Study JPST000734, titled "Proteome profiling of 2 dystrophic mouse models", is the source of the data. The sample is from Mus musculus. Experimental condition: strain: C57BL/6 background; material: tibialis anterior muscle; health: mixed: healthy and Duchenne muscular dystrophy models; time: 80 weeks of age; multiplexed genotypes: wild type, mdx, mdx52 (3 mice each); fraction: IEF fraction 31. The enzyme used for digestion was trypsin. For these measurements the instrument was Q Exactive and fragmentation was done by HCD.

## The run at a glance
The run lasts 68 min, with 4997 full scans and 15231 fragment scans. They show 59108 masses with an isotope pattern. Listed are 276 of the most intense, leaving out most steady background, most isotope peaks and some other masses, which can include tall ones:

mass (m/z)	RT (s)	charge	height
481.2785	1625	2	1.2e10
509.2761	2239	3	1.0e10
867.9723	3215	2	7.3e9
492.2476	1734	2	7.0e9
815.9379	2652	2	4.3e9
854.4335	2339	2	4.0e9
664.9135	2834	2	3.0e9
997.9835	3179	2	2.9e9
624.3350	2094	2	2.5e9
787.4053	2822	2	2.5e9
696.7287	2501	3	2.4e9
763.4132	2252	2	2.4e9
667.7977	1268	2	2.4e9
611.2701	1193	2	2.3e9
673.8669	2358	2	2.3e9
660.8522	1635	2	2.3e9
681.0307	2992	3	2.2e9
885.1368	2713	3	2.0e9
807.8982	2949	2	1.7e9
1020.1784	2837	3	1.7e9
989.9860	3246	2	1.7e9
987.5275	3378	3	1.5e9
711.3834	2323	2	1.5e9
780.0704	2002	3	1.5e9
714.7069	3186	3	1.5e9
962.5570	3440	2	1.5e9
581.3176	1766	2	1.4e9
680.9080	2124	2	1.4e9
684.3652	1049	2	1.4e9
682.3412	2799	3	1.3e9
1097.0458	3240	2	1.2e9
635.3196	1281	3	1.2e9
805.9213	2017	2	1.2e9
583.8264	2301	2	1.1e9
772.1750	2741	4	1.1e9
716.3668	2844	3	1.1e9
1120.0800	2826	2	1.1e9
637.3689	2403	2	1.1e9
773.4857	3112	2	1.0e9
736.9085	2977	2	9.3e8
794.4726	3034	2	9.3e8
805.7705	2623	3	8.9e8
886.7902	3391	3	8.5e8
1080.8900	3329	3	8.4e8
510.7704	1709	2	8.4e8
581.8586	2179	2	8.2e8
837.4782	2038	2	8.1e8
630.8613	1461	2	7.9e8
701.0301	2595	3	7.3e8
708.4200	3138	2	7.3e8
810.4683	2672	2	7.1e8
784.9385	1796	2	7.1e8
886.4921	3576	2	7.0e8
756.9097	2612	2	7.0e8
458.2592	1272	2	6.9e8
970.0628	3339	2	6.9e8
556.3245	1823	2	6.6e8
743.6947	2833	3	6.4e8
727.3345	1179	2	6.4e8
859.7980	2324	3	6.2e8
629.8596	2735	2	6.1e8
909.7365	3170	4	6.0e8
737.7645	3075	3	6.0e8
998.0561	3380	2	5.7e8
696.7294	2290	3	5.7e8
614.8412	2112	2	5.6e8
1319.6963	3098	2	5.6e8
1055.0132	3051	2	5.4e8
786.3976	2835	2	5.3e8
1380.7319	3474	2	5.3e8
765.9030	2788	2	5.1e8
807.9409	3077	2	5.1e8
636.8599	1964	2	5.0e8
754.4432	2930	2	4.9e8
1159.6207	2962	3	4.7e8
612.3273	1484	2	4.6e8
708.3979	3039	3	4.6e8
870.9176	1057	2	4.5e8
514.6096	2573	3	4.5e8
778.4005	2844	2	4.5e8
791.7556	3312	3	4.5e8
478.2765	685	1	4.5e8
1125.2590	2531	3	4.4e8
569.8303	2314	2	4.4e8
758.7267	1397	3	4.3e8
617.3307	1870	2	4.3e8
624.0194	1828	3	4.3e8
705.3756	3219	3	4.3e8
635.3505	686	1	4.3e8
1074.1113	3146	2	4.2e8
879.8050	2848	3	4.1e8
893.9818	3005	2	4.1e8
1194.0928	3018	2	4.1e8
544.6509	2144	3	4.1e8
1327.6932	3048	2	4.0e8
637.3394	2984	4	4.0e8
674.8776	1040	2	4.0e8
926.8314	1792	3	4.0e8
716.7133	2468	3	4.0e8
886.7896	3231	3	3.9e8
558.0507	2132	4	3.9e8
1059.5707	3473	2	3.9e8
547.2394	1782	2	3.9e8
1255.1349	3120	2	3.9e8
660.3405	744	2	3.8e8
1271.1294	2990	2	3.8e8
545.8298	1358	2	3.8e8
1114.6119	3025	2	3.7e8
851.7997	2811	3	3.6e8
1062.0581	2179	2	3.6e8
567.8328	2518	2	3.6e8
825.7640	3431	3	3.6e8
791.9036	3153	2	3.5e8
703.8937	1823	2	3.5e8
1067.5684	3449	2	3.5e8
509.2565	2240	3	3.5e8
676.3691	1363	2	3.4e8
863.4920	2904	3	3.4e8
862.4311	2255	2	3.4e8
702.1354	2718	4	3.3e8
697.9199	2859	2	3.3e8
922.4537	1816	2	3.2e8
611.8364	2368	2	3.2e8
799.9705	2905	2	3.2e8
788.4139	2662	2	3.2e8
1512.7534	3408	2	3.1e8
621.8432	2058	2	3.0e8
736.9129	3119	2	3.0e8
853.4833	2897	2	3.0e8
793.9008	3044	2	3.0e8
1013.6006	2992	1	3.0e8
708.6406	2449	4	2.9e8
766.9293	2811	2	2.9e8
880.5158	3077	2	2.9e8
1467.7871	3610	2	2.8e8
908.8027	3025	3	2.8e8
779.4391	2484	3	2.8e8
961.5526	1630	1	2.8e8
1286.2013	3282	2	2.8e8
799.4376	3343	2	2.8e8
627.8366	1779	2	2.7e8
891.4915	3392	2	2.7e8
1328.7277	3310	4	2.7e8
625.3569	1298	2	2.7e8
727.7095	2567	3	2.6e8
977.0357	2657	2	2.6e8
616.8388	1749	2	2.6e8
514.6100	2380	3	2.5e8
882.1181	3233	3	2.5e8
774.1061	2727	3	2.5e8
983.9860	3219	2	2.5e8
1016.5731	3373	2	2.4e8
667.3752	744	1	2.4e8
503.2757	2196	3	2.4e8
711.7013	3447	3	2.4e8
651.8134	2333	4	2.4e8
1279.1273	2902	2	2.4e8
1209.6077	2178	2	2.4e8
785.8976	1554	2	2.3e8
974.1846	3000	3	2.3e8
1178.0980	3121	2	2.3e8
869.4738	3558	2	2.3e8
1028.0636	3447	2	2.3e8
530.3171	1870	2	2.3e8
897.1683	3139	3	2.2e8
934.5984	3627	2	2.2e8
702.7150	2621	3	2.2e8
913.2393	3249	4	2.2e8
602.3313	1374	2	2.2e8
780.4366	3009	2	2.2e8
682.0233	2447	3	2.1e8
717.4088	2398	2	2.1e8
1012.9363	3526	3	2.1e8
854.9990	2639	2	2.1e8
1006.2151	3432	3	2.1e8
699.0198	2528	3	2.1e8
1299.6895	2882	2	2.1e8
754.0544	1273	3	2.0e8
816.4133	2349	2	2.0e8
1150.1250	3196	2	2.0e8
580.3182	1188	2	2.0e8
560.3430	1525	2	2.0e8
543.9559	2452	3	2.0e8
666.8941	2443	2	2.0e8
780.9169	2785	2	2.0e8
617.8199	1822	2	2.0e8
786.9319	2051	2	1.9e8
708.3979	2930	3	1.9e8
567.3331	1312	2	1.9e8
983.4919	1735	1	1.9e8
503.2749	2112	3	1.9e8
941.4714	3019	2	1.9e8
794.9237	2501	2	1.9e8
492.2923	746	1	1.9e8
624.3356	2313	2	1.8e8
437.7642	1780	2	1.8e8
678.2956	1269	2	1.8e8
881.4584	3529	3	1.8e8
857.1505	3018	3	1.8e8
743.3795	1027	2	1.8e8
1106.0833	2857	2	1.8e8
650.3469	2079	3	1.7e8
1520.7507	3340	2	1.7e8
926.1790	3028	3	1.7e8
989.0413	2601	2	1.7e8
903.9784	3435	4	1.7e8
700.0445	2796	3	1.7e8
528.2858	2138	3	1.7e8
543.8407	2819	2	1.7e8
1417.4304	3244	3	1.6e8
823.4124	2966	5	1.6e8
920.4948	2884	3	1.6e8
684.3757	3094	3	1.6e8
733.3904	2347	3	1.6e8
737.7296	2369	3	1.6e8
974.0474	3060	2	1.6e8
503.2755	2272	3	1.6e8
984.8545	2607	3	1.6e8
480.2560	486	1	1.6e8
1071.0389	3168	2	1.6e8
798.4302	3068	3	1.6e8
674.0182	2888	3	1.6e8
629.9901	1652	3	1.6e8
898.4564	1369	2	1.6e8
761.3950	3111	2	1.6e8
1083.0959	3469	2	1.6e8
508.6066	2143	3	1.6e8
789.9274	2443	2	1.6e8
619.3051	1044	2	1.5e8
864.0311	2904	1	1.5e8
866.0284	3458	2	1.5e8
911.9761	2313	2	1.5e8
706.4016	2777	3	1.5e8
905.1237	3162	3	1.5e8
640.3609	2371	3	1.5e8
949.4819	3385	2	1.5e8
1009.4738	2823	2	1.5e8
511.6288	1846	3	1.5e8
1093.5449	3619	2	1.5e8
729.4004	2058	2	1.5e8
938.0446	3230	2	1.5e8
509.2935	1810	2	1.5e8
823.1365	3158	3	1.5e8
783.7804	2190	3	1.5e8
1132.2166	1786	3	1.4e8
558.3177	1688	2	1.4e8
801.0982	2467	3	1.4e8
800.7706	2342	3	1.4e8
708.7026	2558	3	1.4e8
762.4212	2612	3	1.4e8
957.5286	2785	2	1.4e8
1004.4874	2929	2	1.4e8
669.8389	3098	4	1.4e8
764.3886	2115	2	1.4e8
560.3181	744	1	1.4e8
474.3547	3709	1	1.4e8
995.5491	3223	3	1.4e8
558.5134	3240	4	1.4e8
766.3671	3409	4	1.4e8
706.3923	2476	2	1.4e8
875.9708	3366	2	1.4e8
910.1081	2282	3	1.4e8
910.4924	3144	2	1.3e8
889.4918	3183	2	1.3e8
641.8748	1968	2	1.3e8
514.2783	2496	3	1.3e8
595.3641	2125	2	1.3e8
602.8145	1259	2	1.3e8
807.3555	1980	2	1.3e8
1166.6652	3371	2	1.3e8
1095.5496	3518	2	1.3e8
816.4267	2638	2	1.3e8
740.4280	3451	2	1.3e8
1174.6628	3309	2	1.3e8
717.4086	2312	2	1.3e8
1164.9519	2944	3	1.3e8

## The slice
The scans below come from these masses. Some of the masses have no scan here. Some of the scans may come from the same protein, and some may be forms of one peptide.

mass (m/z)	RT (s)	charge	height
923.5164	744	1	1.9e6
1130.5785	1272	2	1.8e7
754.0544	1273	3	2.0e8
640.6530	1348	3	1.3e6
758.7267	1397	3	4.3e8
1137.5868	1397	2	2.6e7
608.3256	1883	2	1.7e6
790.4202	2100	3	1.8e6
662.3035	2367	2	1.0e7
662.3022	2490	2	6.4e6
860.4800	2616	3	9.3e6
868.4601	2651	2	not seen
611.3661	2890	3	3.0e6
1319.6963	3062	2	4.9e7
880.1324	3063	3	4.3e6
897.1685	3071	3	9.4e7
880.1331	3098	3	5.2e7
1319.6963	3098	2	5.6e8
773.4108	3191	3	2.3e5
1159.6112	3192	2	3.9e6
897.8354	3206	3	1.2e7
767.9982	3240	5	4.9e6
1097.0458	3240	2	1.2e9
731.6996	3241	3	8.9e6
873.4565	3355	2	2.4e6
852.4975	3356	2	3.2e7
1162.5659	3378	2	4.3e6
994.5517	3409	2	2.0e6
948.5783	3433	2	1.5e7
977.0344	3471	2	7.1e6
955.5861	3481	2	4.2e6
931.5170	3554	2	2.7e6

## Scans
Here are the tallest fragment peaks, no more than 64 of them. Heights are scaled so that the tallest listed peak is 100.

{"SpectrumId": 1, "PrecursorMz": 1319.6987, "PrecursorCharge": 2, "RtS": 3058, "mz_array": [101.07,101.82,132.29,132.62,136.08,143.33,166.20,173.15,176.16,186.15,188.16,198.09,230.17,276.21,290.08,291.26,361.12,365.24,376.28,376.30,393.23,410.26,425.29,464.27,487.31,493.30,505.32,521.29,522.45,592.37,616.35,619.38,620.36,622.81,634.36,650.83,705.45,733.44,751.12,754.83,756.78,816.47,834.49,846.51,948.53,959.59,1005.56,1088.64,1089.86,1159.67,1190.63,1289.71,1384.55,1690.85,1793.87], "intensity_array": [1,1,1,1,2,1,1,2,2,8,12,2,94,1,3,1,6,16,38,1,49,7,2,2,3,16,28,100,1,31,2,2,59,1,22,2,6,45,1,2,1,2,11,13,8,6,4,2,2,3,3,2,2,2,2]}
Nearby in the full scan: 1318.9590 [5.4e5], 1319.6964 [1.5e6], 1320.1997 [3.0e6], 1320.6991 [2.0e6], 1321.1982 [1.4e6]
Top hit: (+229.16)-YQVITNGGQC(+57.02)EAELIVEEK(+229.16) (prob. 0.99)
Protein: Myosin-binding protein C, fast-type (Mybpc2, Q5XKE0)
What each peak is: imm. Q at 101.07, imm. Y at 136.08, whole tag at 230.17, internal C(+57.02)E at 290.08, internal C(+57.02)EA at 361.12, a1 at 365.24, y1 at 376.28, b1 at 393.23, y2-18 at 487.31, a2 at 493.30, y2 at 505.32, b2 at 521.29, a3 at 592.37, y3-18 at 616.35, b3 at 620.36, y3 at 634.36, a4 at 705.45, b4 at 733.44, b5-18 at 816.47, b5 at 834.49, y5 at 846.51, b6 at 948.53, y6 at 959.59, b7 at 1005.56, y7 at 1088.64, y8 at 1159.67, b9 at 1190.63, y13 at 1690.85

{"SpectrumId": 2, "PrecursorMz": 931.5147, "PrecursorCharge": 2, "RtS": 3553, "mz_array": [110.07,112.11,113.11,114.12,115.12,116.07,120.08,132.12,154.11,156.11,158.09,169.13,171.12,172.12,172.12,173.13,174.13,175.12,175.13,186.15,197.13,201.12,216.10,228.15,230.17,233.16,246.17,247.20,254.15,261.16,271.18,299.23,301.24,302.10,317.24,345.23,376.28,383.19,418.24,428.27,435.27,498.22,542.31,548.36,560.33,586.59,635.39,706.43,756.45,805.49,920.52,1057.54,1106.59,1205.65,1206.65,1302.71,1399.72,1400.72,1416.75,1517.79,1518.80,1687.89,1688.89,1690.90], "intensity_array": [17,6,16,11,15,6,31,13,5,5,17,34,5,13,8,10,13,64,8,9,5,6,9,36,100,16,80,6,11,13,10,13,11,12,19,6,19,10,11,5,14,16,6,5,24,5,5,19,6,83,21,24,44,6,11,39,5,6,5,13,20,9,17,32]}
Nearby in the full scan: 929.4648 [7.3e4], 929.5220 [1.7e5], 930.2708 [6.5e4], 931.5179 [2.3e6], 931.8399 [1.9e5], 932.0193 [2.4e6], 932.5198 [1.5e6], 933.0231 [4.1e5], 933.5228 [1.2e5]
Top hit: no confident match

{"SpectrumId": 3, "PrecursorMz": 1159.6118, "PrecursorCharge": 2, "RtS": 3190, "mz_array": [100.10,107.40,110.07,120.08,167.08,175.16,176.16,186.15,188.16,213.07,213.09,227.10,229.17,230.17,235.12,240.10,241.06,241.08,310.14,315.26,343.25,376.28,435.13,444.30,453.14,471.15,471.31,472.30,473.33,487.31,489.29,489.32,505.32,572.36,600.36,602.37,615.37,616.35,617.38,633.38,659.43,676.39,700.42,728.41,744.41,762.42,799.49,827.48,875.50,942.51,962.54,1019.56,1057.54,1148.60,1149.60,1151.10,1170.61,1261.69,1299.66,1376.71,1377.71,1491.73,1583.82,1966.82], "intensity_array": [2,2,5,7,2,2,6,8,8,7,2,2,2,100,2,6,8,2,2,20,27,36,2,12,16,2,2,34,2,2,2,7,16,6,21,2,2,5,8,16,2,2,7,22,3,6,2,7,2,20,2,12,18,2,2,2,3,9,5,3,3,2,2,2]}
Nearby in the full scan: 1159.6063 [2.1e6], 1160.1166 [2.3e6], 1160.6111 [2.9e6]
Top hit: (+229.16)-LEQQVDDLEGSLEQEK(+229.16) (prob. 0.99)
Protein: Myosin-4 (Myh4, Q5SX39) (or a close relative)
What each peak is: whole tag at 230.17, a1 at 315.26, b1 at 343.25, y1 at 376.28, a2 at 444.30, b2 at 472.30, y2-18 at 487.31, y2 at 505.32, a3 at 572.36, b3 at 600.36, y3-18 at 615.37, y3-17 at 616.35, y3 at 633.38, a4 at 700.42, b4 at 728.41, y4-18 at 744.41, y4 at 762.42, a5 at 799.49, b5 at 827.48, y5 at 875.50, b6 at 942.51, y6 at 962.54, y7 at 1019.56, b7 at 1057.54, y8 at 1148.60, y8 isotope at 1149.60, precursor-17^2+ at 1151.10, b8 at 1170.61, y9 at 1261.69, b9 at 1299.66, y10 at 1376.71, y10 isotope at 1377.71, y11 at 1491.73

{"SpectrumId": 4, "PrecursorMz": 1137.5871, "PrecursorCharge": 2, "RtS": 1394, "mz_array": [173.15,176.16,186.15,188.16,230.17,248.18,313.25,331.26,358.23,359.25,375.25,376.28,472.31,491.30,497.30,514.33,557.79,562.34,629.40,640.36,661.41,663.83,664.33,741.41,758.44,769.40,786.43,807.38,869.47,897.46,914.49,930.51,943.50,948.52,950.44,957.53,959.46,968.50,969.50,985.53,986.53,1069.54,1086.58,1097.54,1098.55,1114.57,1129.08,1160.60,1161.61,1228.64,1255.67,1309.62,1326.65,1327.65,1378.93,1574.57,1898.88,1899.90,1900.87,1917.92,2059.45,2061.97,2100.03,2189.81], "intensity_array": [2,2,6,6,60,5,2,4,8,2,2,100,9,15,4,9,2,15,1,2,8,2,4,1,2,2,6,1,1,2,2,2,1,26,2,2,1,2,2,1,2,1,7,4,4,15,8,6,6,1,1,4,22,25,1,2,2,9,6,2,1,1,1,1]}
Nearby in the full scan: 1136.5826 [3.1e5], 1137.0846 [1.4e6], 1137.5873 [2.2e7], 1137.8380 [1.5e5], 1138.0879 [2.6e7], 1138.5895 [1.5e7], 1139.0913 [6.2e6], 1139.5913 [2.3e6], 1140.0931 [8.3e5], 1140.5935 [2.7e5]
Top hit: (+229.16)-QRE(+14.02)EQAEPDGTEVADK(+229.16) (prob. 0.85) / (+229.16)-QREE(+14.02)QAEPDGTEVADK(+229.16) (prob. 0.05)
Protein: Myosin-4 (Myh4, Q5SX39) (or a close relative)
What each peak is for the first candidate: whole tag at 230.17, b1 at 358.23, y1-17 at 359.25, y1 at 376.28, y2 at 491.30, b2-17 at 497.30, b2 at 514.33, y3 at 562.34, a3 at 629.40, b3-17 at 640.36, y4 at 661.41, b9^2+ at 663.83, a4 at 758.44, b4-17 at 769.40, b4 at 786.43, b12^2+ at 807.38, b5-17 at 897.46, b5 at 914.49, y7-18 at 930.51, y7 at 948.52, a6 at 957.53, b6-17 at 968.50, b6-17 isotope at 969.50, b6 at 985.53, a7 at 1086.58, b7-17 at 1097.54, b7-17 isotope at 1098.55, b7 at 1114.57, precursor-17^2+ at 1129.08, y9 at 1160.60, y9 isotope at 1161.61, b9-17 at 1309.62, b9 at 1326.65, b9 isotope at 1327.65, b15 at 1898.88

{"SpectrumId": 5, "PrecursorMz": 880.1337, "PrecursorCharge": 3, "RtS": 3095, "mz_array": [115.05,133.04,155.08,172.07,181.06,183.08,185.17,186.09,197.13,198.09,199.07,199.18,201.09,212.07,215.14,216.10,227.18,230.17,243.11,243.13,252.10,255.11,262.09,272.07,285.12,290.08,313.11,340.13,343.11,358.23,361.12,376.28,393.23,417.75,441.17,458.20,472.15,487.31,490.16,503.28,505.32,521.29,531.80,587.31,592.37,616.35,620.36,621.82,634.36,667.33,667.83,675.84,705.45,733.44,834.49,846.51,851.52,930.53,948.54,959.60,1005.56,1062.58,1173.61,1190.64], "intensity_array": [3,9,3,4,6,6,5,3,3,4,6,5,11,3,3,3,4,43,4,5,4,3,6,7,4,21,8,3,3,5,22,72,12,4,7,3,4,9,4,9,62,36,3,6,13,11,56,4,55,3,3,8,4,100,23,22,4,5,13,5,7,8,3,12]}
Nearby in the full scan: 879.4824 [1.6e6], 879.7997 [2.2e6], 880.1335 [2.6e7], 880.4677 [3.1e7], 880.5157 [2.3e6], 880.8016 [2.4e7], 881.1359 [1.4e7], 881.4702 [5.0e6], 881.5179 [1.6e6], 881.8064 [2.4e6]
The same neutral mass as scan 1, at another charge. Recurring here: scan 1's b6, b7, b9, y1, y2, y3, y5 and y6.
Top hit: (+229.16)-YQVITNGGQC(+57.02)EAELIVEEK(+229.16) (prob. 0.99)
Protein: Myosin-binding protein C, fast-type (Mybpc2, Q5XKE0)
What each peak is: internal GG at 115.05, imm. C(cam) at 133.04, internal NG at 172.07, internal EA-18 at 183.08, internal GQ at 186.09, internal IT-18 at 197.13, internal TN-18 at 198.09, internal LI-28 at 199.18, internal EA at 201.09, internal IT at 215.14, internal TN at 216.10, internal LI at 227.18, whole tag at 230.17, internal GGQ at 243.11, internal EL at 243.13, internal C(+57.02)E-28 at 262.09, internal C(+57.02)E-18 at 272.07, internal C(+57.02)E at 290.08, internal C(+57.02)EA-18 at 343.11, internal C(+57.02)EA at 361.12, y1 at 376.28, b1 at 393.23, y2-18 at 487.31, internal C(+57.02)EAE at 490.16, b2-18 at 503.28, y2 at 505.32, b2 at 521.29, a3 at 592.37, y3-18 at 616.35, b3 at 620.36, y3 at 634.36, a4 at 705.45, b4 at 733.44, b5 at 834.49, y5 at 846.51, b6-18 at 930.53, b6 at 948.54, y6 at 959.60, b7 at 1005.56, b8 at 1062.58, b9-17 at 1173.61, b9 at 1190.64

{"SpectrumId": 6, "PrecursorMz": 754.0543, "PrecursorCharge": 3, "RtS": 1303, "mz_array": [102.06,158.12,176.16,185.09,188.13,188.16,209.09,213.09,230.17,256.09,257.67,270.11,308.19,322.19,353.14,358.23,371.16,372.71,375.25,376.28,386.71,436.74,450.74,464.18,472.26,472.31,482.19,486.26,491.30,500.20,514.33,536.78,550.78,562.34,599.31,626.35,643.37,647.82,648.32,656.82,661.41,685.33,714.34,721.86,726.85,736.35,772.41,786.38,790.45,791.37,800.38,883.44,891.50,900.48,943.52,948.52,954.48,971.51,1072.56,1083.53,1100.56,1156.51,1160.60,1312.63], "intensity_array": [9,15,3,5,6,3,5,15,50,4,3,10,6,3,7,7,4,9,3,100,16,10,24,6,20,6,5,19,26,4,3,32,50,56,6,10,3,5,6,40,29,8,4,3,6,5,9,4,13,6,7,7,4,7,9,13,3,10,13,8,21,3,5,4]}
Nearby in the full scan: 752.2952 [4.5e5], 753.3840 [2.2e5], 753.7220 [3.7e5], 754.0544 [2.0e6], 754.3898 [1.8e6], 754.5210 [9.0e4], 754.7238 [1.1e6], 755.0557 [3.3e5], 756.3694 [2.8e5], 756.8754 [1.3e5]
Relative to scan 4, the neutral mass is about 14.02 Da lighter. The peaks in common include that scan's b1, b2, y1, y2, y3, y4, y7 and y9. Shifted by that mass: that scan's b4 to 772.41, b5 to 900.48, b6 to 971.51, b7 to 1100.56, b9 to 1312.63.
Top hit: (+229.16)-QREEQAEPDGTEVADK(+229.16) (prob. 0.99)
Protein: Myosin-4 (Myh4, Q5SX39) (or a close relative)
What each peak is: imm. E at 102.06, internal PD-28 at 185.09, internal PD at 213.09, whole tag at 230.17, b2^2+ at 257.67, internal PDG at 270.11, b3^2+ at 322.19, b1 at 358.23, internal PDGT at 371.16, y1 at 376.28, b4^2+ at 386.71, b5^2+ at 450.74, b6^2+ at 486.26, y2 at 491.30, internal PDGTE at 500.20, b2 at 514.33, b7^2+ at 550.78, y3 at 562.34, b8^2+ at 599.31, b3-17 at 626.35, b3 at 643.37, b9-18^2+ at 647.82, b9-18^2+ isotope at 648.32, b9^2+ at 656.82, y4 at 661.41, b10^2+ at 685.33, b11-18^2+ at 726.85, y12-17^2+ at 736.35, b4 at 772.41, y5 at 790.45, b12-18^2+ at 791.37, b12^2+ at 800.38, b5-17 at 883.44, y6 at 891.50, b5 at 900.48, a6 at 943.52, y7 at 948.52, b6-17 at 954.48, b6 at 971.51, a7 at 1072.56, b7-17 at 1083.53, b7 at 1100.56, y9 at 1160.60, b9 at 1312.63

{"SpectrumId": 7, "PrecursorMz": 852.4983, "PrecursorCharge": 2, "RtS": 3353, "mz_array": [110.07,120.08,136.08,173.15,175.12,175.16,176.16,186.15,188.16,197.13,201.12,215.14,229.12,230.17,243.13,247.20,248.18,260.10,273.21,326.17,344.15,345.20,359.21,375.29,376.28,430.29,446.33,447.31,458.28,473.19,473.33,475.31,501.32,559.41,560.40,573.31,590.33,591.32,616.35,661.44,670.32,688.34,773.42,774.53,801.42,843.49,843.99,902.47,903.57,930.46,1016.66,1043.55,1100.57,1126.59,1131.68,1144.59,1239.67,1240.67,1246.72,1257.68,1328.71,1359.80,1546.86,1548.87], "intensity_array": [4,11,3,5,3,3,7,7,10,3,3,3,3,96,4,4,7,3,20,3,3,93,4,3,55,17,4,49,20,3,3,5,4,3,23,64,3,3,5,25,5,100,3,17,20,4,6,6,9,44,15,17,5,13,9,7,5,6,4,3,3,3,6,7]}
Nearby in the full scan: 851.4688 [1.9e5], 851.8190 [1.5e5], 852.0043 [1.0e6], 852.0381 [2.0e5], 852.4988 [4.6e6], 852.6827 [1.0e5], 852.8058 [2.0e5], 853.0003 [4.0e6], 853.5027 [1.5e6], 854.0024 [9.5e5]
Top hit: (+229.16)-DIDDLELTLAK(+229.16) (prob. 0.99)
Protein: Myosin-4 (Myh4, Q5SX39) (or a close relative)
What each peak is: internal LT-18 at 197.13, internal ID-28 at 201.12, internal LT at 215.14, internal ID at 229.12, whole tag at 230.17, internal LE at 243.13, internal IDD at 344.15, b1 at 345.20, y1 at 376.28, a2 at 430.29, y2 at 447.31, b2 at 458.28, internal DDLE at 473.19, y3 at 560.40, b3 at 573.31, y4 at 661.44, b4-18 at 670.32, b4 at 688.34, a5 at 773.42, y5 at 774.53, b5 at 801.42, precursor-18^2+ at 843.49, precursor-18^2+ isotope at 843.99, a6 at 902.47, y6 at 903.57, b6 at 930.46, y7 at 1016.66, b7 at 1043.55, b8-18 at 1126.59, y8 at 1131.68, b8 at 1144.59, b9-18 at 1239.67, b9-18 isotope at 1240.67, y9 at 1246.72, b9 at 1257.68, b10 at 1328.71, y10 at 1359.80

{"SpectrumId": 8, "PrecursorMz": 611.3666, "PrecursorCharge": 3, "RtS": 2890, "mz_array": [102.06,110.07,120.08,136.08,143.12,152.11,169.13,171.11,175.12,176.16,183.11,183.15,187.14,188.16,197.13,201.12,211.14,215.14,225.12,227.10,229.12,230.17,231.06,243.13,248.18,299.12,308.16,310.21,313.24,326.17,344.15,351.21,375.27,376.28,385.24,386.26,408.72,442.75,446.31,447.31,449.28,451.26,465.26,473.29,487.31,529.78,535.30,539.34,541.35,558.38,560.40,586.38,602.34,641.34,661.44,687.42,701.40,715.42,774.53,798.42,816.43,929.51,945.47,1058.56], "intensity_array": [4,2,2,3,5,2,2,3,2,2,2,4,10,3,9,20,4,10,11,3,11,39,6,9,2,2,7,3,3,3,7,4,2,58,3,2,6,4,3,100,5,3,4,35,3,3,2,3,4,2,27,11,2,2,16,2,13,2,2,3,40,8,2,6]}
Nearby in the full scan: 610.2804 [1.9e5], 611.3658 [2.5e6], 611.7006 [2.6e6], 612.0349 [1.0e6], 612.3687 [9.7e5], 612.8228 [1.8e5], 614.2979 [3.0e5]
Compared with scan 7, this peptide measures about 128.10 Da heavier. Shared peaks include scan 7's y1, y2, y3, y4 and y5. Shifted by that mass: scan 7's b1 to 473.29 (b2 here), b2 to 586.38 (b3 here), b3 to 701.40 (b4 here), b4 to 816.43 (b5 here), b5 to 929.51 (b6 here).
Top hit: K(+229.16)DIDDLELTLAK(+229.16) (prob. 0.98)
Protein: Myosin-4 (Myh4, Q5SX39) (or a close relative)
What each peak is: imm. E at 102.06, internal LT-28 at 187.14, internal LT-18 at 197.13, internal DI-28 at 201.12, internal LT at 215.14, internal LE-18 at 225.12, internal DI at 229.12, whole tag at 230.17, internal DD at 231.06, internal LE at 243.13, internal DID at 344.15, b4^2+ at 351.21, y1 at 376.28, b5^2+ at 408.72, y2 at 447.31, b6^2+ at 465.26, b2 at 473.29, b7^2+ at 529.78, a3 at 558.38, y3 at 560.40, b3 at 586.38, y4 at 661.44, b4 at 701.40, y5 at 774.53, b5-18 at 798.42, b5 at 816.43, b6 at 929.51, b7 at 1058.56

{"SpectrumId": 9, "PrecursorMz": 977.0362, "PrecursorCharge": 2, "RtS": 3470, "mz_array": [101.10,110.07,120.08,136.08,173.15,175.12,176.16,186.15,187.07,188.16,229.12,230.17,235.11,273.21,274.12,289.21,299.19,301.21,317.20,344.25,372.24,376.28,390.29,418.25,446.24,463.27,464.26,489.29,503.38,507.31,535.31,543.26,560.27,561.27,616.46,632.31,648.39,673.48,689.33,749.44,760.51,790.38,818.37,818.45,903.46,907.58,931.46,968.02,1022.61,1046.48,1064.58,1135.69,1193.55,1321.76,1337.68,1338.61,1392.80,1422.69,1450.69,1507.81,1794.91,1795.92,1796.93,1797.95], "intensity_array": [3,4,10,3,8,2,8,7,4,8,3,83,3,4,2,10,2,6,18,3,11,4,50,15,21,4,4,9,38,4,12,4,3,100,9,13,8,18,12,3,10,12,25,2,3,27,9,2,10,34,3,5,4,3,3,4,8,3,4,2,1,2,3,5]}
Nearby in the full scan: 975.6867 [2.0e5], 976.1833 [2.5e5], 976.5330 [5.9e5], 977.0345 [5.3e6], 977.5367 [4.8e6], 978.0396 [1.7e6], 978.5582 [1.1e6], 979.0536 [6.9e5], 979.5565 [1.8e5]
Top hit: not identified

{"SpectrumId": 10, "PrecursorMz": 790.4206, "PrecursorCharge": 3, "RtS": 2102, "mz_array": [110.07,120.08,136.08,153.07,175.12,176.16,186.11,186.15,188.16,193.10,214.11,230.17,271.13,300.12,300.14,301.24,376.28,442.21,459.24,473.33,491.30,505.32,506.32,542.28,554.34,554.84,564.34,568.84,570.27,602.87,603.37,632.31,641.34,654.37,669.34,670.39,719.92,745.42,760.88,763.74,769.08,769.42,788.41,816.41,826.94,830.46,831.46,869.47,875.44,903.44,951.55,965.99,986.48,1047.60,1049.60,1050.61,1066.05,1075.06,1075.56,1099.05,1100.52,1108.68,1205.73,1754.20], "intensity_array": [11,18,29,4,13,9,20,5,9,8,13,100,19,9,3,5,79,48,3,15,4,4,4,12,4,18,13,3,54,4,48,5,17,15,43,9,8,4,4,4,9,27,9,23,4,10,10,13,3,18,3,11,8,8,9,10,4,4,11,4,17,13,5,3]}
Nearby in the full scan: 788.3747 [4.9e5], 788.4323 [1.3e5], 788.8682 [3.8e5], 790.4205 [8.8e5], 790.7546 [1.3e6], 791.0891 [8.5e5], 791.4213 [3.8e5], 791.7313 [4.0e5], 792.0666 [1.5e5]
Top hit: (+229.16)-D(-18.01)DQVFSM(+15.99)NPPK(+229.16)YDK(+229.16) (prob. 0.45) / (+229.16)-DD(-18.01)QVFSM(+15.99)NPPK(+229.16)YDK(+229.16) (prob. 0.45)
Protein: Myosin-4 (Myh4, Q5SX39)
What each peak is for the first candidate: imm. F at 120.08, imm. Y at 136.08, whole tag at 230.17, y1 at 376.28, b2 at 442.21, y2 at 491.30, y4^2+ at 506.32, a3 at 542.28, y5^2+ at 554.84, b3 at 570.27, y6^2+ at 603.37, a4 at 641.34, y3 at 654.37, b4 at 669.34, precursor-64^3+ at 769.08, a5 at 788.41, b5 at 816.41, internal PPK(+229.16)YD at 830.46, internal PPK(+229.16)YD isotope at 831.46, b6 at 903.44, b7-64 at 986.48, b8-64 at 1100.52, y5 at 1108.68, y6 at 1205.73

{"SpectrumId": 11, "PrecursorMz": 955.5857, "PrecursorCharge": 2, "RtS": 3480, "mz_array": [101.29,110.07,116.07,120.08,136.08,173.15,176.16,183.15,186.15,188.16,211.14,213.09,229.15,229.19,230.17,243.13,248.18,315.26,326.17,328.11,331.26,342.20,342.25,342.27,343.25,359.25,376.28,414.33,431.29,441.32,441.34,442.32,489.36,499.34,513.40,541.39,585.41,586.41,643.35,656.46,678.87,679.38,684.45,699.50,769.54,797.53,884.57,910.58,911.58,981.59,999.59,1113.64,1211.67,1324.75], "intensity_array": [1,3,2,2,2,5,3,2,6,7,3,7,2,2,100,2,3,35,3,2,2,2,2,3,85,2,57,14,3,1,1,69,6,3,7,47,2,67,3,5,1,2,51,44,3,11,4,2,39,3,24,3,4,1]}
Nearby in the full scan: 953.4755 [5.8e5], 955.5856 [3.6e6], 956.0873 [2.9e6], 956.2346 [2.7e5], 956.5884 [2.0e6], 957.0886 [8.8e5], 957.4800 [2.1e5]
Top hit: (+229.16)-LVVE(+14.02)ISDPDLPLK(+229.16) (prob. 0.90)
Protein: Myosin-binding protein C, fast-type (Mybpc2, Q5XKE0)
What each peak is: internal LP-28 at 183.15, internal LP at 211.14, internal DP at 213.09, whole tag at 230.17, internal VE(+14.02) at 243.13, a1 at 315.26, internal PDL at 326.17, internal DPD at 328.11, internal VVE(+14.02) at 342.20, b1 at 343.25, y1-17 at 359.25, y1 at 376.28, a2 at 414.33, b2 at 442.32, y2 at 489.36, a3 at 513.40, b3 at 541.39, y3 at 586.41, a4 at 656.46, b4 at 684.45, y4 at 699.50, a5 at 769.54, b5 at 797.53, b6 at 884.57, y6 at 911.58, b7-18 at 981.59, b7 at 999.59, y8 at 1113.64, b9 at 1211.67, b10 at 1324.75

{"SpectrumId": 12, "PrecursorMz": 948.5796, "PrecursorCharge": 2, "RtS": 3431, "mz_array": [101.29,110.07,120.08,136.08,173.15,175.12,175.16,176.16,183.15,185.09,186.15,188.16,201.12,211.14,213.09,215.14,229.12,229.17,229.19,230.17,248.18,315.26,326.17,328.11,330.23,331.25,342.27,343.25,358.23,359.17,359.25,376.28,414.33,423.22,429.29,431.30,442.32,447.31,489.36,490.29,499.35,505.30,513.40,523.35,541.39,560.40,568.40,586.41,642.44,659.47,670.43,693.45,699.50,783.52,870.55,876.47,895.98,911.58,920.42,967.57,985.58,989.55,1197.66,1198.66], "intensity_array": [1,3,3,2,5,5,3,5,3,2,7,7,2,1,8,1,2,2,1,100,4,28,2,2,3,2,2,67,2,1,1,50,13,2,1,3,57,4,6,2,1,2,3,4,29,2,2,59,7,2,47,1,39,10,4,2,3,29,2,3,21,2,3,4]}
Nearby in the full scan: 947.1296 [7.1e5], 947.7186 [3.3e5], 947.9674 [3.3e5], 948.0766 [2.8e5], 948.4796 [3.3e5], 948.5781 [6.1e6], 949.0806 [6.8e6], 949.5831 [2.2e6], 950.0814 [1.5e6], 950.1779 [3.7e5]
Compared with scan 11, the neutral mass is about 14.01 Da lighter. The peaks in common include scan 11's b1, b2, b3, y1, y2, y3, y4 and y6. Shifted by that mass: that scan's b4 to 670.43, b5 to 783.52, b6 to 870.55, b7 to 985.58, b9 to 1197.66.
Top hit: (+229.16)-LVVEISDPDLPLK(+229.16) (prob. 0.99)
Protein: Myosin-binding protein C, fast-type (Mybpc2, Q5XKE0)
What each peak is: internal LP-28 at 183.15, internal DP-28 at 185.09, internal IS at 201.12, internal LP at 211.14, internal DP at 213.09, internal VE at 229.12, whole tag at 230.17, a1 at 315.26, internal PDL at 326.17, internal DPD at 328.11, b1 at 343.25, y1-17 at 359.25, y1 at 376.28, a2 at 414.33, internal PDLP at 423.22, b2 at 442.32, y2 at 489.36, y7-17^2+ at 505.30, a3 at 513.40, b3 at 541.39, y3-18 at 568.40, y3 at 586.41, a4 at 642.44, b4 at 670.43, y4 at 699.50, b5 at 783.52, b6 at 870.55, y6 at 911.58, b7-18 at 967.57, b7 at 985.58, b9 at 1197.66, b9 isotope at 1198.66

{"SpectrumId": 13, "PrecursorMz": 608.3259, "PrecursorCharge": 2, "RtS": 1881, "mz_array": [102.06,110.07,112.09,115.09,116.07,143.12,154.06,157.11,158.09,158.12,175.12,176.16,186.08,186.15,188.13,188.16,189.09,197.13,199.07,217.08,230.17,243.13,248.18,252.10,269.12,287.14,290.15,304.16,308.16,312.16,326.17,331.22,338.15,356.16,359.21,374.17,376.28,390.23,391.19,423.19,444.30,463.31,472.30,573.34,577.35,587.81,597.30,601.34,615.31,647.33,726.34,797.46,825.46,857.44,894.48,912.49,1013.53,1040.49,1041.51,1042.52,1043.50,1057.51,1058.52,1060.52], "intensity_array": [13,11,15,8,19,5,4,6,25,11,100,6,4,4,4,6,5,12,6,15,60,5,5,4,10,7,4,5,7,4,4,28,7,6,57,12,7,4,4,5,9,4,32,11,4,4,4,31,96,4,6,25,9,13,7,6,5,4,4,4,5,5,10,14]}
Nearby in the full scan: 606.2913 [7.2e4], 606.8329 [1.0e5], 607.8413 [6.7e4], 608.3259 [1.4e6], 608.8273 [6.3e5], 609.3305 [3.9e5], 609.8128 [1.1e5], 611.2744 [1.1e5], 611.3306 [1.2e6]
Top hit: (+229.16)-ELEE(-18.01)ISER (prob. 0.45) / (+229.16)-ELEE(-18.01)LSER (prob. 0.45)
Protein: Myosin-4 (Myh4, Q5SX39) (or a close relative)
What each peak is for the first candidate: imm. E at 102.06, imm. R-17 at 112.09, y1-18 at 157.11, y1-17 at 158.09, y1 at 175.12, internal SE-28 at 189.09, internal SE-18 at 199.07, internal SE at 217.08, whole tag at 230.17, internal LE at 243.13, y2-17 at 287.14, y2 at 304.16, y5^2+ at 308.16, internal E(-18.01)IS at 312.16, a1 at 331.22, b1 at 359.21, y3-17 at 374.17, y3 at 391.19, a2 at 444.30, b2 at 472.30, a3 at 573.34, y5-18 at 597.30, b3 at 601.34, y5 at 615.31, y6-18 at 726.34, a5 at 797.46, b5 at 825.46, y7 at 857.44, b6-18 at 894.48, b6 at 912.49

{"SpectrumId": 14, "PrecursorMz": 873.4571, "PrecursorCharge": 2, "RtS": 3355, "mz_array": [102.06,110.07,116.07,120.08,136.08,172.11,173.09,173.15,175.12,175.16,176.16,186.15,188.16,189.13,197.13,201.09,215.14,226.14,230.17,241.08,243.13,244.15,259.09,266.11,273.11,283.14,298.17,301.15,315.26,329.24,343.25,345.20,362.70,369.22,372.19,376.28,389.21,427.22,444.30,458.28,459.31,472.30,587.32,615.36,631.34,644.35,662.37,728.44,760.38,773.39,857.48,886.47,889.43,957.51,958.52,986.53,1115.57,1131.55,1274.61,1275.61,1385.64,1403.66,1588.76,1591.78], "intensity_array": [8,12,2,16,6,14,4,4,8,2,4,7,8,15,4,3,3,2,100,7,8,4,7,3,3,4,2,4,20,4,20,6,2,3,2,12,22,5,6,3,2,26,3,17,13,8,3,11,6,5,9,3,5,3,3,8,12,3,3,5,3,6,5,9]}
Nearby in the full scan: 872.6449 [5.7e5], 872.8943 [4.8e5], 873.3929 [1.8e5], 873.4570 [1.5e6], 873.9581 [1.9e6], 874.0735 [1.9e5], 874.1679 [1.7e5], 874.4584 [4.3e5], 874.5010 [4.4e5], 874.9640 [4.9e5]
Top hit: (+229.16)-IEE(+14.02)LEEEIEAE(+14.02)R (prob. 0.70) / (+229.16)-IEE(+14.02)LEEEIEAER(+14.02) (prob. 0.10) / (+229.16)-IEE(+14.02)LEEELEAER(+14.02) (prob. 0.10)
Protein: Myosin-4 (Myh4, Q5SX39) (or a close relative)
What each peak is for the first candidate: imm. E at 102.06, y1 at 175.12, whole tag at 230.17, y2-17 at 301.15, a1 at 315.26, b1 at 343.25, y3-17 at 372.19, y3 at 389.21, a2 at 444.30, b2 at 472.30, b3 at 615.36, y5 at 631.34, b4 at 728.44, y6 at 760.38, b5 at 857.48, y7 at 889.43, b6 at 986.53, b7 at 1115.57, y9 at 1131.55, y10 at 1274.61, y10 isotope at 1275.61, y11-18 at 1385.64, y11 at 1403.66

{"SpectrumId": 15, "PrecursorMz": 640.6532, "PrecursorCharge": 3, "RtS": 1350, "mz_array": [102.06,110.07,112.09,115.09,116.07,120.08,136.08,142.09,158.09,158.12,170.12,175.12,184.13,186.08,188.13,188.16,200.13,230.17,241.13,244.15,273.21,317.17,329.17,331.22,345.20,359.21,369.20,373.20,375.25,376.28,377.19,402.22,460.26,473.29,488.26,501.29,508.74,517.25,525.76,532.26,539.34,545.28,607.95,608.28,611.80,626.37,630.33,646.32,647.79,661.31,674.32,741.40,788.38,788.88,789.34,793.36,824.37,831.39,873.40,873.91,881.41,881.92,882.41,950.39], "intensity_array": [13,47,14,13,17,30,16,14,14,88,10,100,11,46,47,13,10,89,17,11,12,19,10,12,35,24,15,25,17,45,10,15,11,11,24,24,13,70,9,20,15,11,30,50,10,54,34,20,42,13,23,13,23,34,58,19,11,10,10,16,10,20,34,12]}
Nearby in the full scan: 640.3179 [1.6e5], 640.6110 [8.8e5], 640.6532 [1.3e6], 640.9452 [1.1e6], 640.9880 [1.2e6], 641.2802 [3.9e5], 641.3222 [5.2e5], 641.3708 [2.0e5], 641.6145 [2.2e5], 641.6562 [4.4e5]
Top hit: (+229.16)-DGVEM(+31.99)TREDSYK(+229.16) (prob. 0.90)
Protein: Myosin-binding protein C, fast-type (Mybpc2, Q5XKE0)
What each peak is: imm. E at 102.06, imm. R-17 at 112.09, imm. Y at 136.08, whole tag at 230.17, b1 at 345.20, y1 at 376.28, b2 at 402.22, a3 at 473.29, b3 at 501.29, b7^2+ at 525.76, y2 at 539.34, y3 at 626.37, b4 at 630.33, b9^2+ at 647.79, y4 at 741.40, y11^2+ at 788.38, y11^2+ isotope at 788.88, b5 at 793.36

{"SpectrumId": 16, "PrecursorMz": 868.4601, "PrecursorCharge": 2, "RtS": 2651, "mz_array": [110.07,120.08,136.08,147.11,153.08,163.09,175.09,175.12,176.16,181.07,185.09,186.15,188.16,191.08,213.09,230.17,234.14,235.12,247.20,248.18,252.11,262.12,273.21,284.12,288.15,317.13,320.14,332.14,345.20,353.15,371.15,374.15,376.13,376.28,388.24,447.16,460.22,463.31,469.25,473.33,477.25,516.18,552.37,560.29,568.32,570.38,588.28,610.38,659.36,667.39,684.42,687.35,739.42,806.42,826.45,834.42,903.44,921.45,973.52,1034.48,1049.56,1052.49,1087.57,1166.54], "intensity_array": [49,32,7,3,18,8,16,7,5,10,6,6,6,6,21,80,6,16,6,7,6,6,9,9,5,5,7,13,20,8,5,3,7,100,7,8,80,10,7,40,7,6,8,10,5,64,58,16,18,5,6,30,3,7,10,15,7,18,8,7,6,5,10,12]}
Top hit: (+229.16)-DDQVFSMNPPK(+229.16) (prob. 0.99)
Protein: Myosin-4 (Myh4, Q5SX39)
What each peak is: imm. F at 120.08, whole tag at 230.17, b1 at 345.20, y1 at 376.28, b2 at 460.22, y2 at 473.33, y3-18 at 552.37, a3 at 560.29, y3 at 570.38, b3 at 588.28, a4 at 659.36, y4-17 at 667.39, y4 at 684.42, b4 at 687.35, a5 at 806.42, b5 at 834.42, b6-18 at 903.44, b6 at 921.45, b7-18 at 1034.48, y7 at 1049.56, b7 at 1052.49, b8 at 1166.54

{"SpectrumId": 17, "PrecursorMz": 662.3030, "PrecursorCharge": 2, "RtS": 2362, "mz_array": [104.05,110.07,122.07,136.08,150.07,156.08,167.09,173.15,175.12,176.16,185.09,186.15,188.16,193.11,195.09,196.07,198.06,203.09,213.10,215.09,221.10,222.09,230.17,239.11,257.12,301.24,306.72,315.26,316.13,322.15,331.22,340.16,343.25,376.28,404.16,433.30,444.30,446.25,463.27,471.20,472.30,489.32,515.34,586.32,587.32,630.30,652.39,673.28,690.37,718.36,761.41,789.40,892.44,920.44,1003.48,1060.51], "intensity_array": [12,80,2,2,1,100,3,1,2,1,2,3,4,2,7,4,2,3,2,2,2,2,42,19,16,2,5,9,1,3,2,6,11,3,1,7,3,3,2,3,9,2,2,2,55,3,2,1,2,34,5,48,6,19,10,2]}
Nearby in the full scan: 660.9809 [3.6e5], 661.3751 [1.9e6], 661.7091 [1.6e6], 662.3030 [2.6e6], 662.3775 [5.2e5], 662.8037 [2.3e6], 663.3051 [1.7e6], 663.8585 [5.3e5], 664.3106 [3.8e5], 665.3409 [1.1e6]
Top hit: (+229.16)-IEDMAMM(+15.99)TH (prob. 0.50) / (+229.16)-LEDMAMM(+15.99)TH (prob. 0.50)
Protein: Myosin-4 (Myh4, Q5SX39) (or a close relative)
What each peak is for the first candidate: imm. M at 104.05, imm. H at 110.07, y1 at 156.08, internal MA at 203.09, whole tag at 230.17, y2-18 at 239.11, y2 at 257.12, a1 at 315.26, y3-64 at 340.16, b1 at 343.25, y3 at 404.16, a2 at 444.30, y4-64 at 471.20, b2 at 472.30, b3 at 587.32, precursor-64^2+ at 630.30, y6-64 at 673.28, a4 at 690.37, b4 at 718.36, a5 at 761.41, b5 at 789.40, b6 at 920.44, b7-64 at 1003.48

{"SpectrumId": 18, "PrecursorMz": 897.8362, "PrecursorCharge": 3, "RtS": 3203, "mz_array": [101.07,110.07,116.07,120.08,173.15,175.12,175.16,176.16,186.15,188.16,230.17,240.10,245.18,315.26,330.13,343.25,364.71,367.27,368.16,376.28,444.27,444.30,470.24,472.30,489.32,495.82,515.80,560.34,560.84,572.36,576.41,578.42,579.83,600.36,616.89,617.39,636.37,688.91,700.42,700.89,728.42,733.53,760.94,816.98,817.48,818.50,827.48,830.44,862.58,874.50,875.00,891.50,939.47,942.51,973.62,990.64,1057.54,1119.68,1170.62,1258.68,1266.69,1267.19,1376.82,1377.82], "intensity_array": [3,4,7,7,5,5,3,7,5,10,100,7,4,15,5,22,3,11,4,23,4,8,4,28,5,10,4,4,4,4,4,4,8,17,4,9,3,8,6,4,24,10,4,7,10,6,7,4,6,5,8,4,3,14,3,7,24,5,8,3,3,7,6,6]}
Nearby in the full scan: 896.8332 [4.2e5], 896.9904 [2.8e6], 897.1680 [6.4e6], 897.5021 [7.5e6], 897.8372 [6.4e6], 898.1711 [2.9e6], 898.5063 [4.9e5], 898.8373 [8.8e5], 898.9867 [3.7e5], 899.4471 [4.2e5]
Top hit: (+229.16)-LEQQTDDLE(+14.02)GSLEQEK(+229.16)K(+229.16) (prob. 0.85)
Protein: a variant or close relative of Myosin-4 (Myh4, Q5SX39)
What each peak is: imm. Q at 101.07, whole tag at 230.17, a1 at 315.26, b1 at 343.25, y2^2+ at 367.27, y1 at 376.28, a2 at 444.30, b2 at 472.30, y4^2+ at 495.82, y5^2+ at 560.34, y5^2+ isotope at 560.84, a3 at 572.36, b3 at 600.36, y6^2+ at 616.89, y8^2+ at 688.91, a4 at 700.42, b4 at 728.42, y2 at 733.53, y10^2+ at 816.98, y10^2+ isotope at 817.48, y3 at 862.58, y11^2+ at 874.50, y11^2+ isotope at 875.00, y4 at 990.64, y5 at 1119.68, y8 at 1376.82, y8 isotope at 1377.82

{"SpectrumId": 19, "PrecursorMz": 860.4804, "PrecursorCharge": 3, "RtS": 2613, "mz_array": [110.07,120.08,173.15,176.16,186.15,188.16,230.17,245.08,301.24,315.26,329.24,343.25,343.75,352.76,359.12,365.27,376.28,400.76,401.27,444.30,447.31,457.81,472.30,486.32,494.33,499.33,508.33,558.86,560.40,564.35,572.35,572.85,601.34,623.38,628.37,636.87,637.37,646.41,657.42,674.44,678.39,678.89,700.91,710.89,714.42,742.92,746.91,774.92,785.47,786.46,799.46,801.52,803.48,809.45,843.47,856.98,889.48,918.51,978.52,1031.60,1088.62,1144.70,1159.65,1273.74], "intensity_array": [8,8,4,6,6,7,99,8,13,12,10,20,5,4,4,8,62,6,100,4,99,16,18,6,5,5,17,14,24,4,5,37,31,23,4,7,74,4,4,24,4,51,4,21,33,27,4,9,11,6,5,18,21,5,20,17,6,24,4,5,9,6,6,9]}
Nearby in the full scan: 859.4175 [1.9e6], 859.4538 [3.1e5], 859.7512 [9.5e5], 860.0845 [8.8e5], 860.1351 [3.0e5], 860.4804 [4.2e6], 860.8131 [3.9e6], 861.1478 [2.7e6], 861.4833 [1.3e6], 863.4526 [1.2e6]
Top hit: (+229.16)-VK(+229.16)N(+0.98)LTEEM(+15.99)AGLDENIAK(+229.16) (prob. 0.99)
Protein: Myosin-4 (Myh4, Q5SX39) (or a close relative)
What each peak is: whole tag at 230.17, internal DE at 245.08, a1 at 301.24, b1 at 329.24, b2^2+ at 343.75, internal DEN at 359.12, y1 at 376.28, b3^2+ at 401.27, y2 at 447.31, b4^2+ at 457.81, b5-18^2+ at 499.33, b5^2+ at 508.33, y3 at 560.40, b6^2+ at 572.85, b7-18^2+ at 628.37, b7^2+ at 637.37, y4-17 at 657.42, y4 at 674.44, b8^2+ at 710.89, b10^2+ at 774.92, y5-18 at 785.47, y5-17 at 786.46, b3 at 801.52, y5 at 803.48, y6 at 918.51, y7 at 1031.60, y8 at 1088.62, b6 at 1144.70, y9 at 1159.65, b7 at 1273.74

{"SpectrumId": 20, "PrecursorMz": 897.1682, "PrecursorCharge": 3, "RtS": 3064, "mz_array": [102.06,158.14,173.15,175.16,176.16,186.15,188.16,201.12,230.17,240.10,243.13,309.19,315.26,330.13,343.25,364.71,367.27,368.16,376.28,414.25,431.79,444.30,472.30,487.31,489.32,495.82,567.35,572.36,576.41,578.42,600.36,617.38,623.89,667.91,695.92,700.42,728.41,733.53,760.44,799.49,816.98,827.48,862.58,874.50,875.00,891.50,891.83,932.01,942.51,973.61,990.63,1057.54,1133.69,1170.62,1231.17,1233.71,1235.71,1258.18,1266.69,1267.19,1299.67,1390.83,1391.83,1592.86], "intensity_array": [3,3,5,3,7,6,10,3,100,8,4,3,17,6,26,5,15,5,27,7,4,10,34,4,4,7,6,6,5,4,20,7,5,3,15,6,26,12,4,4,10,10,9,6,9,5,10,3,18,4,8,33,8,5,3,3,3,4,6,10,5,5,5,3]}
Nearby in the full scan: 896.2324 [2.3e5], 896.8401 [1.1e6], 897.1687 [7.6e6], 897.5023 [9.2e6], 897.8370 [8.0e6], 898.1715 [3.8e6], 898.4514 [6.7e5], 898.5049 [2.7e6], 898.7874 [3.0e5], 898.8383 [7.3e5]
Relative to scan 3, the neutral mass is about 371.27 Da heavier. Shared peaks include that scan's b3, b4, b5, b6, b7, b8, b9 and y1. Moved by the same mass: scan 3's y4 to 1133.69 (y5 here), y7 to 1390.83 (y8 here).
Top hit: (+229.16)-LEQQVDDLEGSLE(+14.02)QEK(+229.16)K(+229.16) (prob. 0.90)
Protein: Myosin-4 (Myh4, Q5SX39) (or a close relative)
What each peak is: imm. E at 102.06, internal SL at 201.12, whole tag at 230.17, internal LE at 243.13, a1 at 315.26, internal VDD at 330.13, b1 at 343.25, y2^2+ at 367.27, y1 at 376.28, y3^2+ at 431.79, a2 at 444.30, b2 at 472.30, y4-17^2+ at 487.31, y4^2+ at 495.82, y5^2+ at 567.35, a3 at 572.36, b3 at 600.36, y6^2+ at 623.89, y8^2+ at 695.92, a4 at 700.42, b4 at 728.41, y2 at 733.53, y9^2+ at 760.44, a5 at 799.49, y10^2+ at 816.98, b5 at 827.48, y3 at 862.58, y11^2+ at 874.50, y11^2+ isotope at 875.00, precursor-17^3+ at 891.50, precursor-17^3+ isotope at 891.83, y12^2+ at 932.01, b6 at 942.51, y4-17 at 973.61, y4 at 990.63, b7 at 1057.54, y5 at 1133.69, b8 at 1170.62, b9 at 1299.67, y8 at 1390.83, y8 isotope at 1391.83

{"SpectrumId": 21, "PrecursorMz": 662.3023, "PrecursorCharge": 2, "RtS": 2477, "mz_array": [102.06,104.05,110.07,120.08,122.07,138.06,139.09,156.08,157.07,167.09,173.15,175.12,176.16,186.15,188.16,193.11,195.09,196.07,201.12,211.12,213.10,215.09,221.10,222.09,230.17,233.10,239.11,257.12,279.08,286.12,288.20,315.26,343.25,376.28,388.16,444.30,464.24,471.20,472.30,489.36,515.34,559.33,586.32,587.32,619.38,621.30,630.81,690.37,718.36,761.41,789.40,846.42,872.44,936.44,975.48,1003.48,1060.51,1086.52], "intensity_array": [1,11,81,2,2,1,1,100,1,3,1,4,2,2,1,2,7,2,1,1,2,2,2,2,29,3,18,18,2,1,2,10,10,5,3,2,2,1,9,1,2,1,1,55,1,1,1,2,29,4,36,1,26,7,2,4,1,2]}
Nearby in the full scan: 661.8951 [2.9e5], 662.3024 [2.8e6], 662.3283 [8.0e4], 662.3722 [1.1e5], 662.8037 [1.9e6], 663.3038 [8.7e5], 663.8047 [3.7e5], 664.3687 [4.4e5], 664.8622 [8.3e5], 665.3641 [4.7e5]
Top hit: (+229.16)-IEDMAM(+15.99)MTH (prob. 0.50) / (+229.16)-LEDMAM(+15.99)MTH (prob. 0.50)
Protein: Myosin-4 (Myh4, Q5SX39) (or a close relative)
What each peak is for the first candidate: imm. E at 102.06, imm. M at 104.05, imm. H at 110.07, y1 at 156.08, internal MT-18 at 215.09, whole tag at 230.17, internal MT at 233.10, y2-18 at 239.11, y2 at 257.12, internal M(+15.99)M at 279.08, a1 at 315.26, b1 at 343.25, y3 at 388.16, a2 at 444.30, y4-64 at 471.20, b2 at 472.30, a3 at 559.33, b3 at 587.32, a4 at 690.37, b4 at 718.36, a5 at 761.41, b5 at 789.40, b6-64 at 872.44, b6 at 936.44, b7-64 at 1003.48

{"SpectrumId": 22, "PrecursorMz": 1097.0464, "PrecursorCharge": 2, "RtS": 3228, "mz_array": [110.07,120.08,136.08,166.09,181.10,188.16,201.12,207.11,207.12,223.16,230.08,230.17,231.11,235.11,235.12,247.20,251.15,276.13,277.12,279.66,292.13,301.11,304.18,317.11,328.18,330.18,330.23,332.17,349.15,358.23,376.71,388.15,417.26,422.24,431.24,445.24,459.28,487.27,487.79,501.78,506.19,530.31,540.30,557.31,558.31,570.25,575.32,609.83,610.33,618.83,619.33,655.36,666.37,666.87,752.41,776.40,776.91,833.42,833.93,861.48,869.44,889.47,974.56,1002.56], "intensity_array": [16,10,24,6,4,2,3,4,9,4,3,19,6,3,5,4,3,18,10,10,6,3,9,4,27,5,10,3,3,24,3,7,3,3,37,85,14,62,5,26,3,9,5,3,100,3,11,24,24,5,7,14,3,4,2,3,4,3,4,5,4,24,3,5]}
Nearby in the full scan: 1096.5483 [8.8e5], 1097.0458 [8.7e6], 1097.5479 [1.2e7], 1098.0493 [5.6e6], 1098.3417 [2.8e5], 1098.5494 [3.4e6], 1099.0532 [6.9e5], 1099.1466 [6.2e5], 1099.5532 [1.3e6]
Top hit: (+229.16)-QEAPPHIFSISDNAYQF (prob. 0.99)
Protein: Myosin-4 (Myh4, Q5SX39) (or a close relative)
What each peak is: imm. H at 110.07, imm. F at 120.08, imm. Y at 136.08, y1 at 166.09, internal SI at 201.12, internal FS-28 at 207.11, internal PH-28 at 207.12, internal HI-28 at 223.16, internal DN at 230.08, whole tag at 230.17, internal FS at 235.11, internal PH at 235.12, internal HI at 251.15, y2-18 at 276.13, y2-17 at 277.12, internal YQ at 292.13, internal DNA at 301.11, internal SDN at 317.11, a1 at 330.23, internal PPH at 332.17, internal NAY at 349.15, b1 at 358.23, internal SDNA at 388.15, a2 at 459.28, b2 at 487.27, a3 at 530.31, b3-18 at 540.30, b3 at 558.31, b8^2+ at 575.32, b9-18^2+ at 609.83, b9-18^2+ isotope at 610.33, b9^2+ at 618.83, b9^2+ isotope at 619.33, b4 at 655.36, b10-18^2+ at 666.37, b10-18^2+ isotope at 666.87, b5 at 752.41, b12^2+ at 776.40, b12^2+ isotope at 776.91, b13^2+ at 833.42, b13^2+ isotope at 833.93, a6 at 861.48, b6 at 889.47, a7 at 974.56, b7 at 1002.56

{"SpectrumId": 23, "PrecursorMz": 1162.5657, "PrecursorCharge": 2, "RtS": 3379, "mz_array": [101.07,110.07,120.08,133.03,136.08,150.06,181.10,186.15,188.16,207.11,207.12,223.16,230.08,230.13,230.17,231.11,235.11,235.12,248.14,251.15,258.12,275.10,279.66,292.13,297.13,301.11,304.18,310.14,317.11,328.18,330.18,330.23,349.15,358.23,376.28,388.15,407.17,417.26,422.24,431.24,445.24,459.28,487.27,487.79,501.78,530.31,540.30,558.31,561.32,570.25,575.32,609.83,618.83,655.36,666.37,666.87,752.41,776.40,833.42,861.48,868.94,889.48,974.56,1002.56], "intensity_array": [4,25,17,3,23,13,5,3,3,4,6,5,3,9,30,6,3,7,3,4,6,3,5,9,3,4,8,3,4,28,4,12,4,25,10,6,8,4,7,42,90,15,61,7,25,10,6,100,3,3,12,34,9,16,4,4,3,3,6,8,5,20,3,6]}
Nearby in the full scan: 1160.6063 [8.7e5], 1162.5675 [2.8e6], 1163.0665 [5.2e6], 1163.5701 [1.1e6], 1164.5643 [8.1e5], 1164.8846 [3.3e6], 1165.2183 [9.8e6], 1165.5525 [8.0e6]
Against scan 22, the neutral mass is about 131.04 Da heavier. Shared peaks include that scan's b3, b4, b5, b6, b7, b9^2+, b12^2+ and b13^2+. Moved by the same mass: scan 22's y1 to 297.13 (y2 here).
Top hit: (+229.16)-QEAPPHIFSISDNAYQFM (prob. 0.99)
Protein: Myosin-4 (Myh4, Q5SX39) (or a close relative)
What each peak is: imm. Q at 101.07, imm. H at 110.07, imm. F at 120.08, imm. Y at 136.08, y1 at 150.06, internal FS-28 at 207.11, internal PH-28 at 207.12, internal HI-28 at 223.16, internal DN at 230.08, whole tag at 230.17, internal FS at 235.11, internal PH at 235.12, internal HI at 251.15, internal YQ at 292.13, y2 at 297.13, internal DNA at 301.11, internal SDN at 317.11, a1 at 330.23, internal NAY at 349.15, b1 at 358.23, internal SDNA at 388.15, y3-18 at 407.17, a2 at 459.28, b2 at 487.27, a3 at 530.31, b3-18 at 540.30, b3 at 558.31, b9-18^2+ at 609.83, b9^2+ at 618.83, b4 at 655.36, b10-18^2+ at 666.37, b10-18^2+ isotope at 666.87, b5 at 752.41, b12^2+ at 776.40, b13^2+ at 833.42, a6 at 861.48, b14^2+ at 868.94, b6 at 889.48, a7 at 974.56, b7 at 1002.56

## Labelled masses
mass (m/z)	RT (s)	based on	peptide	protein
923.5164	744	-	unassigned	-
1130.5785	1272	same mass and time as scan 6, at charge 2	(+229.16)-QREEQAEPDGTEVADK(+229.16)	Myh4 (or a close relative)
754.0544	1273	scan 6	(+229.16)-QREEQAEPDGTEVADK(+229.16)	Myh4 (or a close relative)
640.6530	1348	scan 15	(+229.16)-DGVEM(+31.99)TREDSYK(+229.16)	Mybpc2
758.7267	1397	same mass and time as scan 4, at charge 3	(+229.16)-QRE(+14.02)EQAEPDGTEVADK(+229.16) (site uncertain)	Myh4 (or a close relative)
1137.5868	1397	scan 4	(+229.16)-QRE(+14.02)EQAEPDGTEVADK(+229.16) (site uncertain)	Myh4 (or a close relative)
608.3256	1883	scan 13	(+229.16)-ELEE(-18.01)ISER (I or L uncertain)	Myh4 (or a close relative)
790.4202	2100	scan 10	(+229.16)-D(-18.01)DQVFSM(+15.99)NPPK(+229.16)YDK(+229.16) (site uncertain)	Myh4
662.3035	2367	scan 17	(+229.16)-IEDMAMM(+15.99)TH (I or L uncertain)	Myh4 (or a close relative)
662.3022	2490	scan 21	(+229.16)-IEDMAM(+15.99)MTH (I or L uncertain)	Myh4 (or a close relative)
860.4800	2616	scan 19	(+229.16)-VK(+229.16)N(+0.98)LTEEM(+15.99)AGLDENIAK(+229.16)	Myh4 (or a close relative)
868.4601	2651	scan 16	(+229.16)-DDQVFSMNPPK(+229.16)	Myh4
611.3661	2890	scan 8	K(+229.16)DIDDLELTLAK(+229.16)	Myh4 (or a close relative)
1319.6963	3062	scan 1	(+229.16)-YQVITNGGQC(+57.02)EAELIVEEK(+229.16)	Mybpc2
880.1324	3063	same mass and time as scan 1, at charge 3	(+229.16)-YQVITNGGQC(+57.02)EAELIVEEK(+229.16)	Mybpc2
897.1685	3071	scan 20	(+229.16)-LEQQVDDLEGSLE(+14.02)QEK(+229.16)K(+229.16)	Myh4 (or a close relative)
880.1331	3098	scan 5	(+229.16)-YQVITNGGQC(+57.02)EAELIVEEK(+229.16)	Mybpc2
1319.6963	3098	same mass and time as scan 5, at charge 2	(+229.16)-YQVITNGGQC(+57.02)EAELIVEEK(+229.16)	Mybpc2
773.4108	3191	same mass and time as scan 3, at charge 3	(+229.16)-LEQQVDDLEGSLEQEK(+229.16)	Myh4 (or a close relative)
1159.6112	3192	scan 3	(+229.16)-LEQQVDDLEGSLEQEK(+229.16)	Myh4 (or a close relative)
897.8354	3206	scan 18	(+229.16)-LEQQTDDLE(+14.02)GSLEQEK(+229.16)K(+229.16)	a variant or close relative of Myh4
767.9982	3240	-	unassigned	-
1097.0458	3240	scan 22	(+229.16)-QEAPPHIFSISDNAYQF	Myh4 (or a close relative)
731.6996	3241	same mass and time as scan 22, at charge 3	(+229.16)-QEAPPHIFSISDNAYQF	Myh4 (or a close relative)
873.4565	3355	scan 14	(+229.16)-IEE(+14.02)LEEEIEAE(+14.02)R (site uncertain)	Myh4 (or a close relative)
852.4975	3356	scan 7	(+229.16)-DIDDLELTLAK(+229.16)	Myh4 (or a close relative)
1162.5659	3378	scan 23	(+229.16)-QEAPPHIFSISDNAYQFM	Myh4 (or a close relative)
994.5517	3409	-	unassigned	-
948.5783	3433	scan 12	(+229.16)-LVVEISDPDLPLK(+229.16)	Mybpc2
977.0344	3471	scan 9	unassigned	-
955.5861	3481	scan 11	(+229.16)-LVVE(+14.02)ISDPDLPLK(+229.16)	Mybpc2
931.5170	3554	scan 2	unassigned	-

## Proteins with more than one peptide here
- Scans 1, 5, 11, 12 and 15: 3 peptides of Myosin-binding protein C, fast-type (Mybpc2, Q5XKE0). These scans cover residues 271-283, 376-387 and 414-432 of its 1136 residues.
- Scans 3, 4, 6, 7, 8, 10, 13, 14, 16, 17, 18, 19, 20, 21, 22 and 23: 14 peptides of Myosin-4 (Myh4, Q5SX39) or of its close relatives.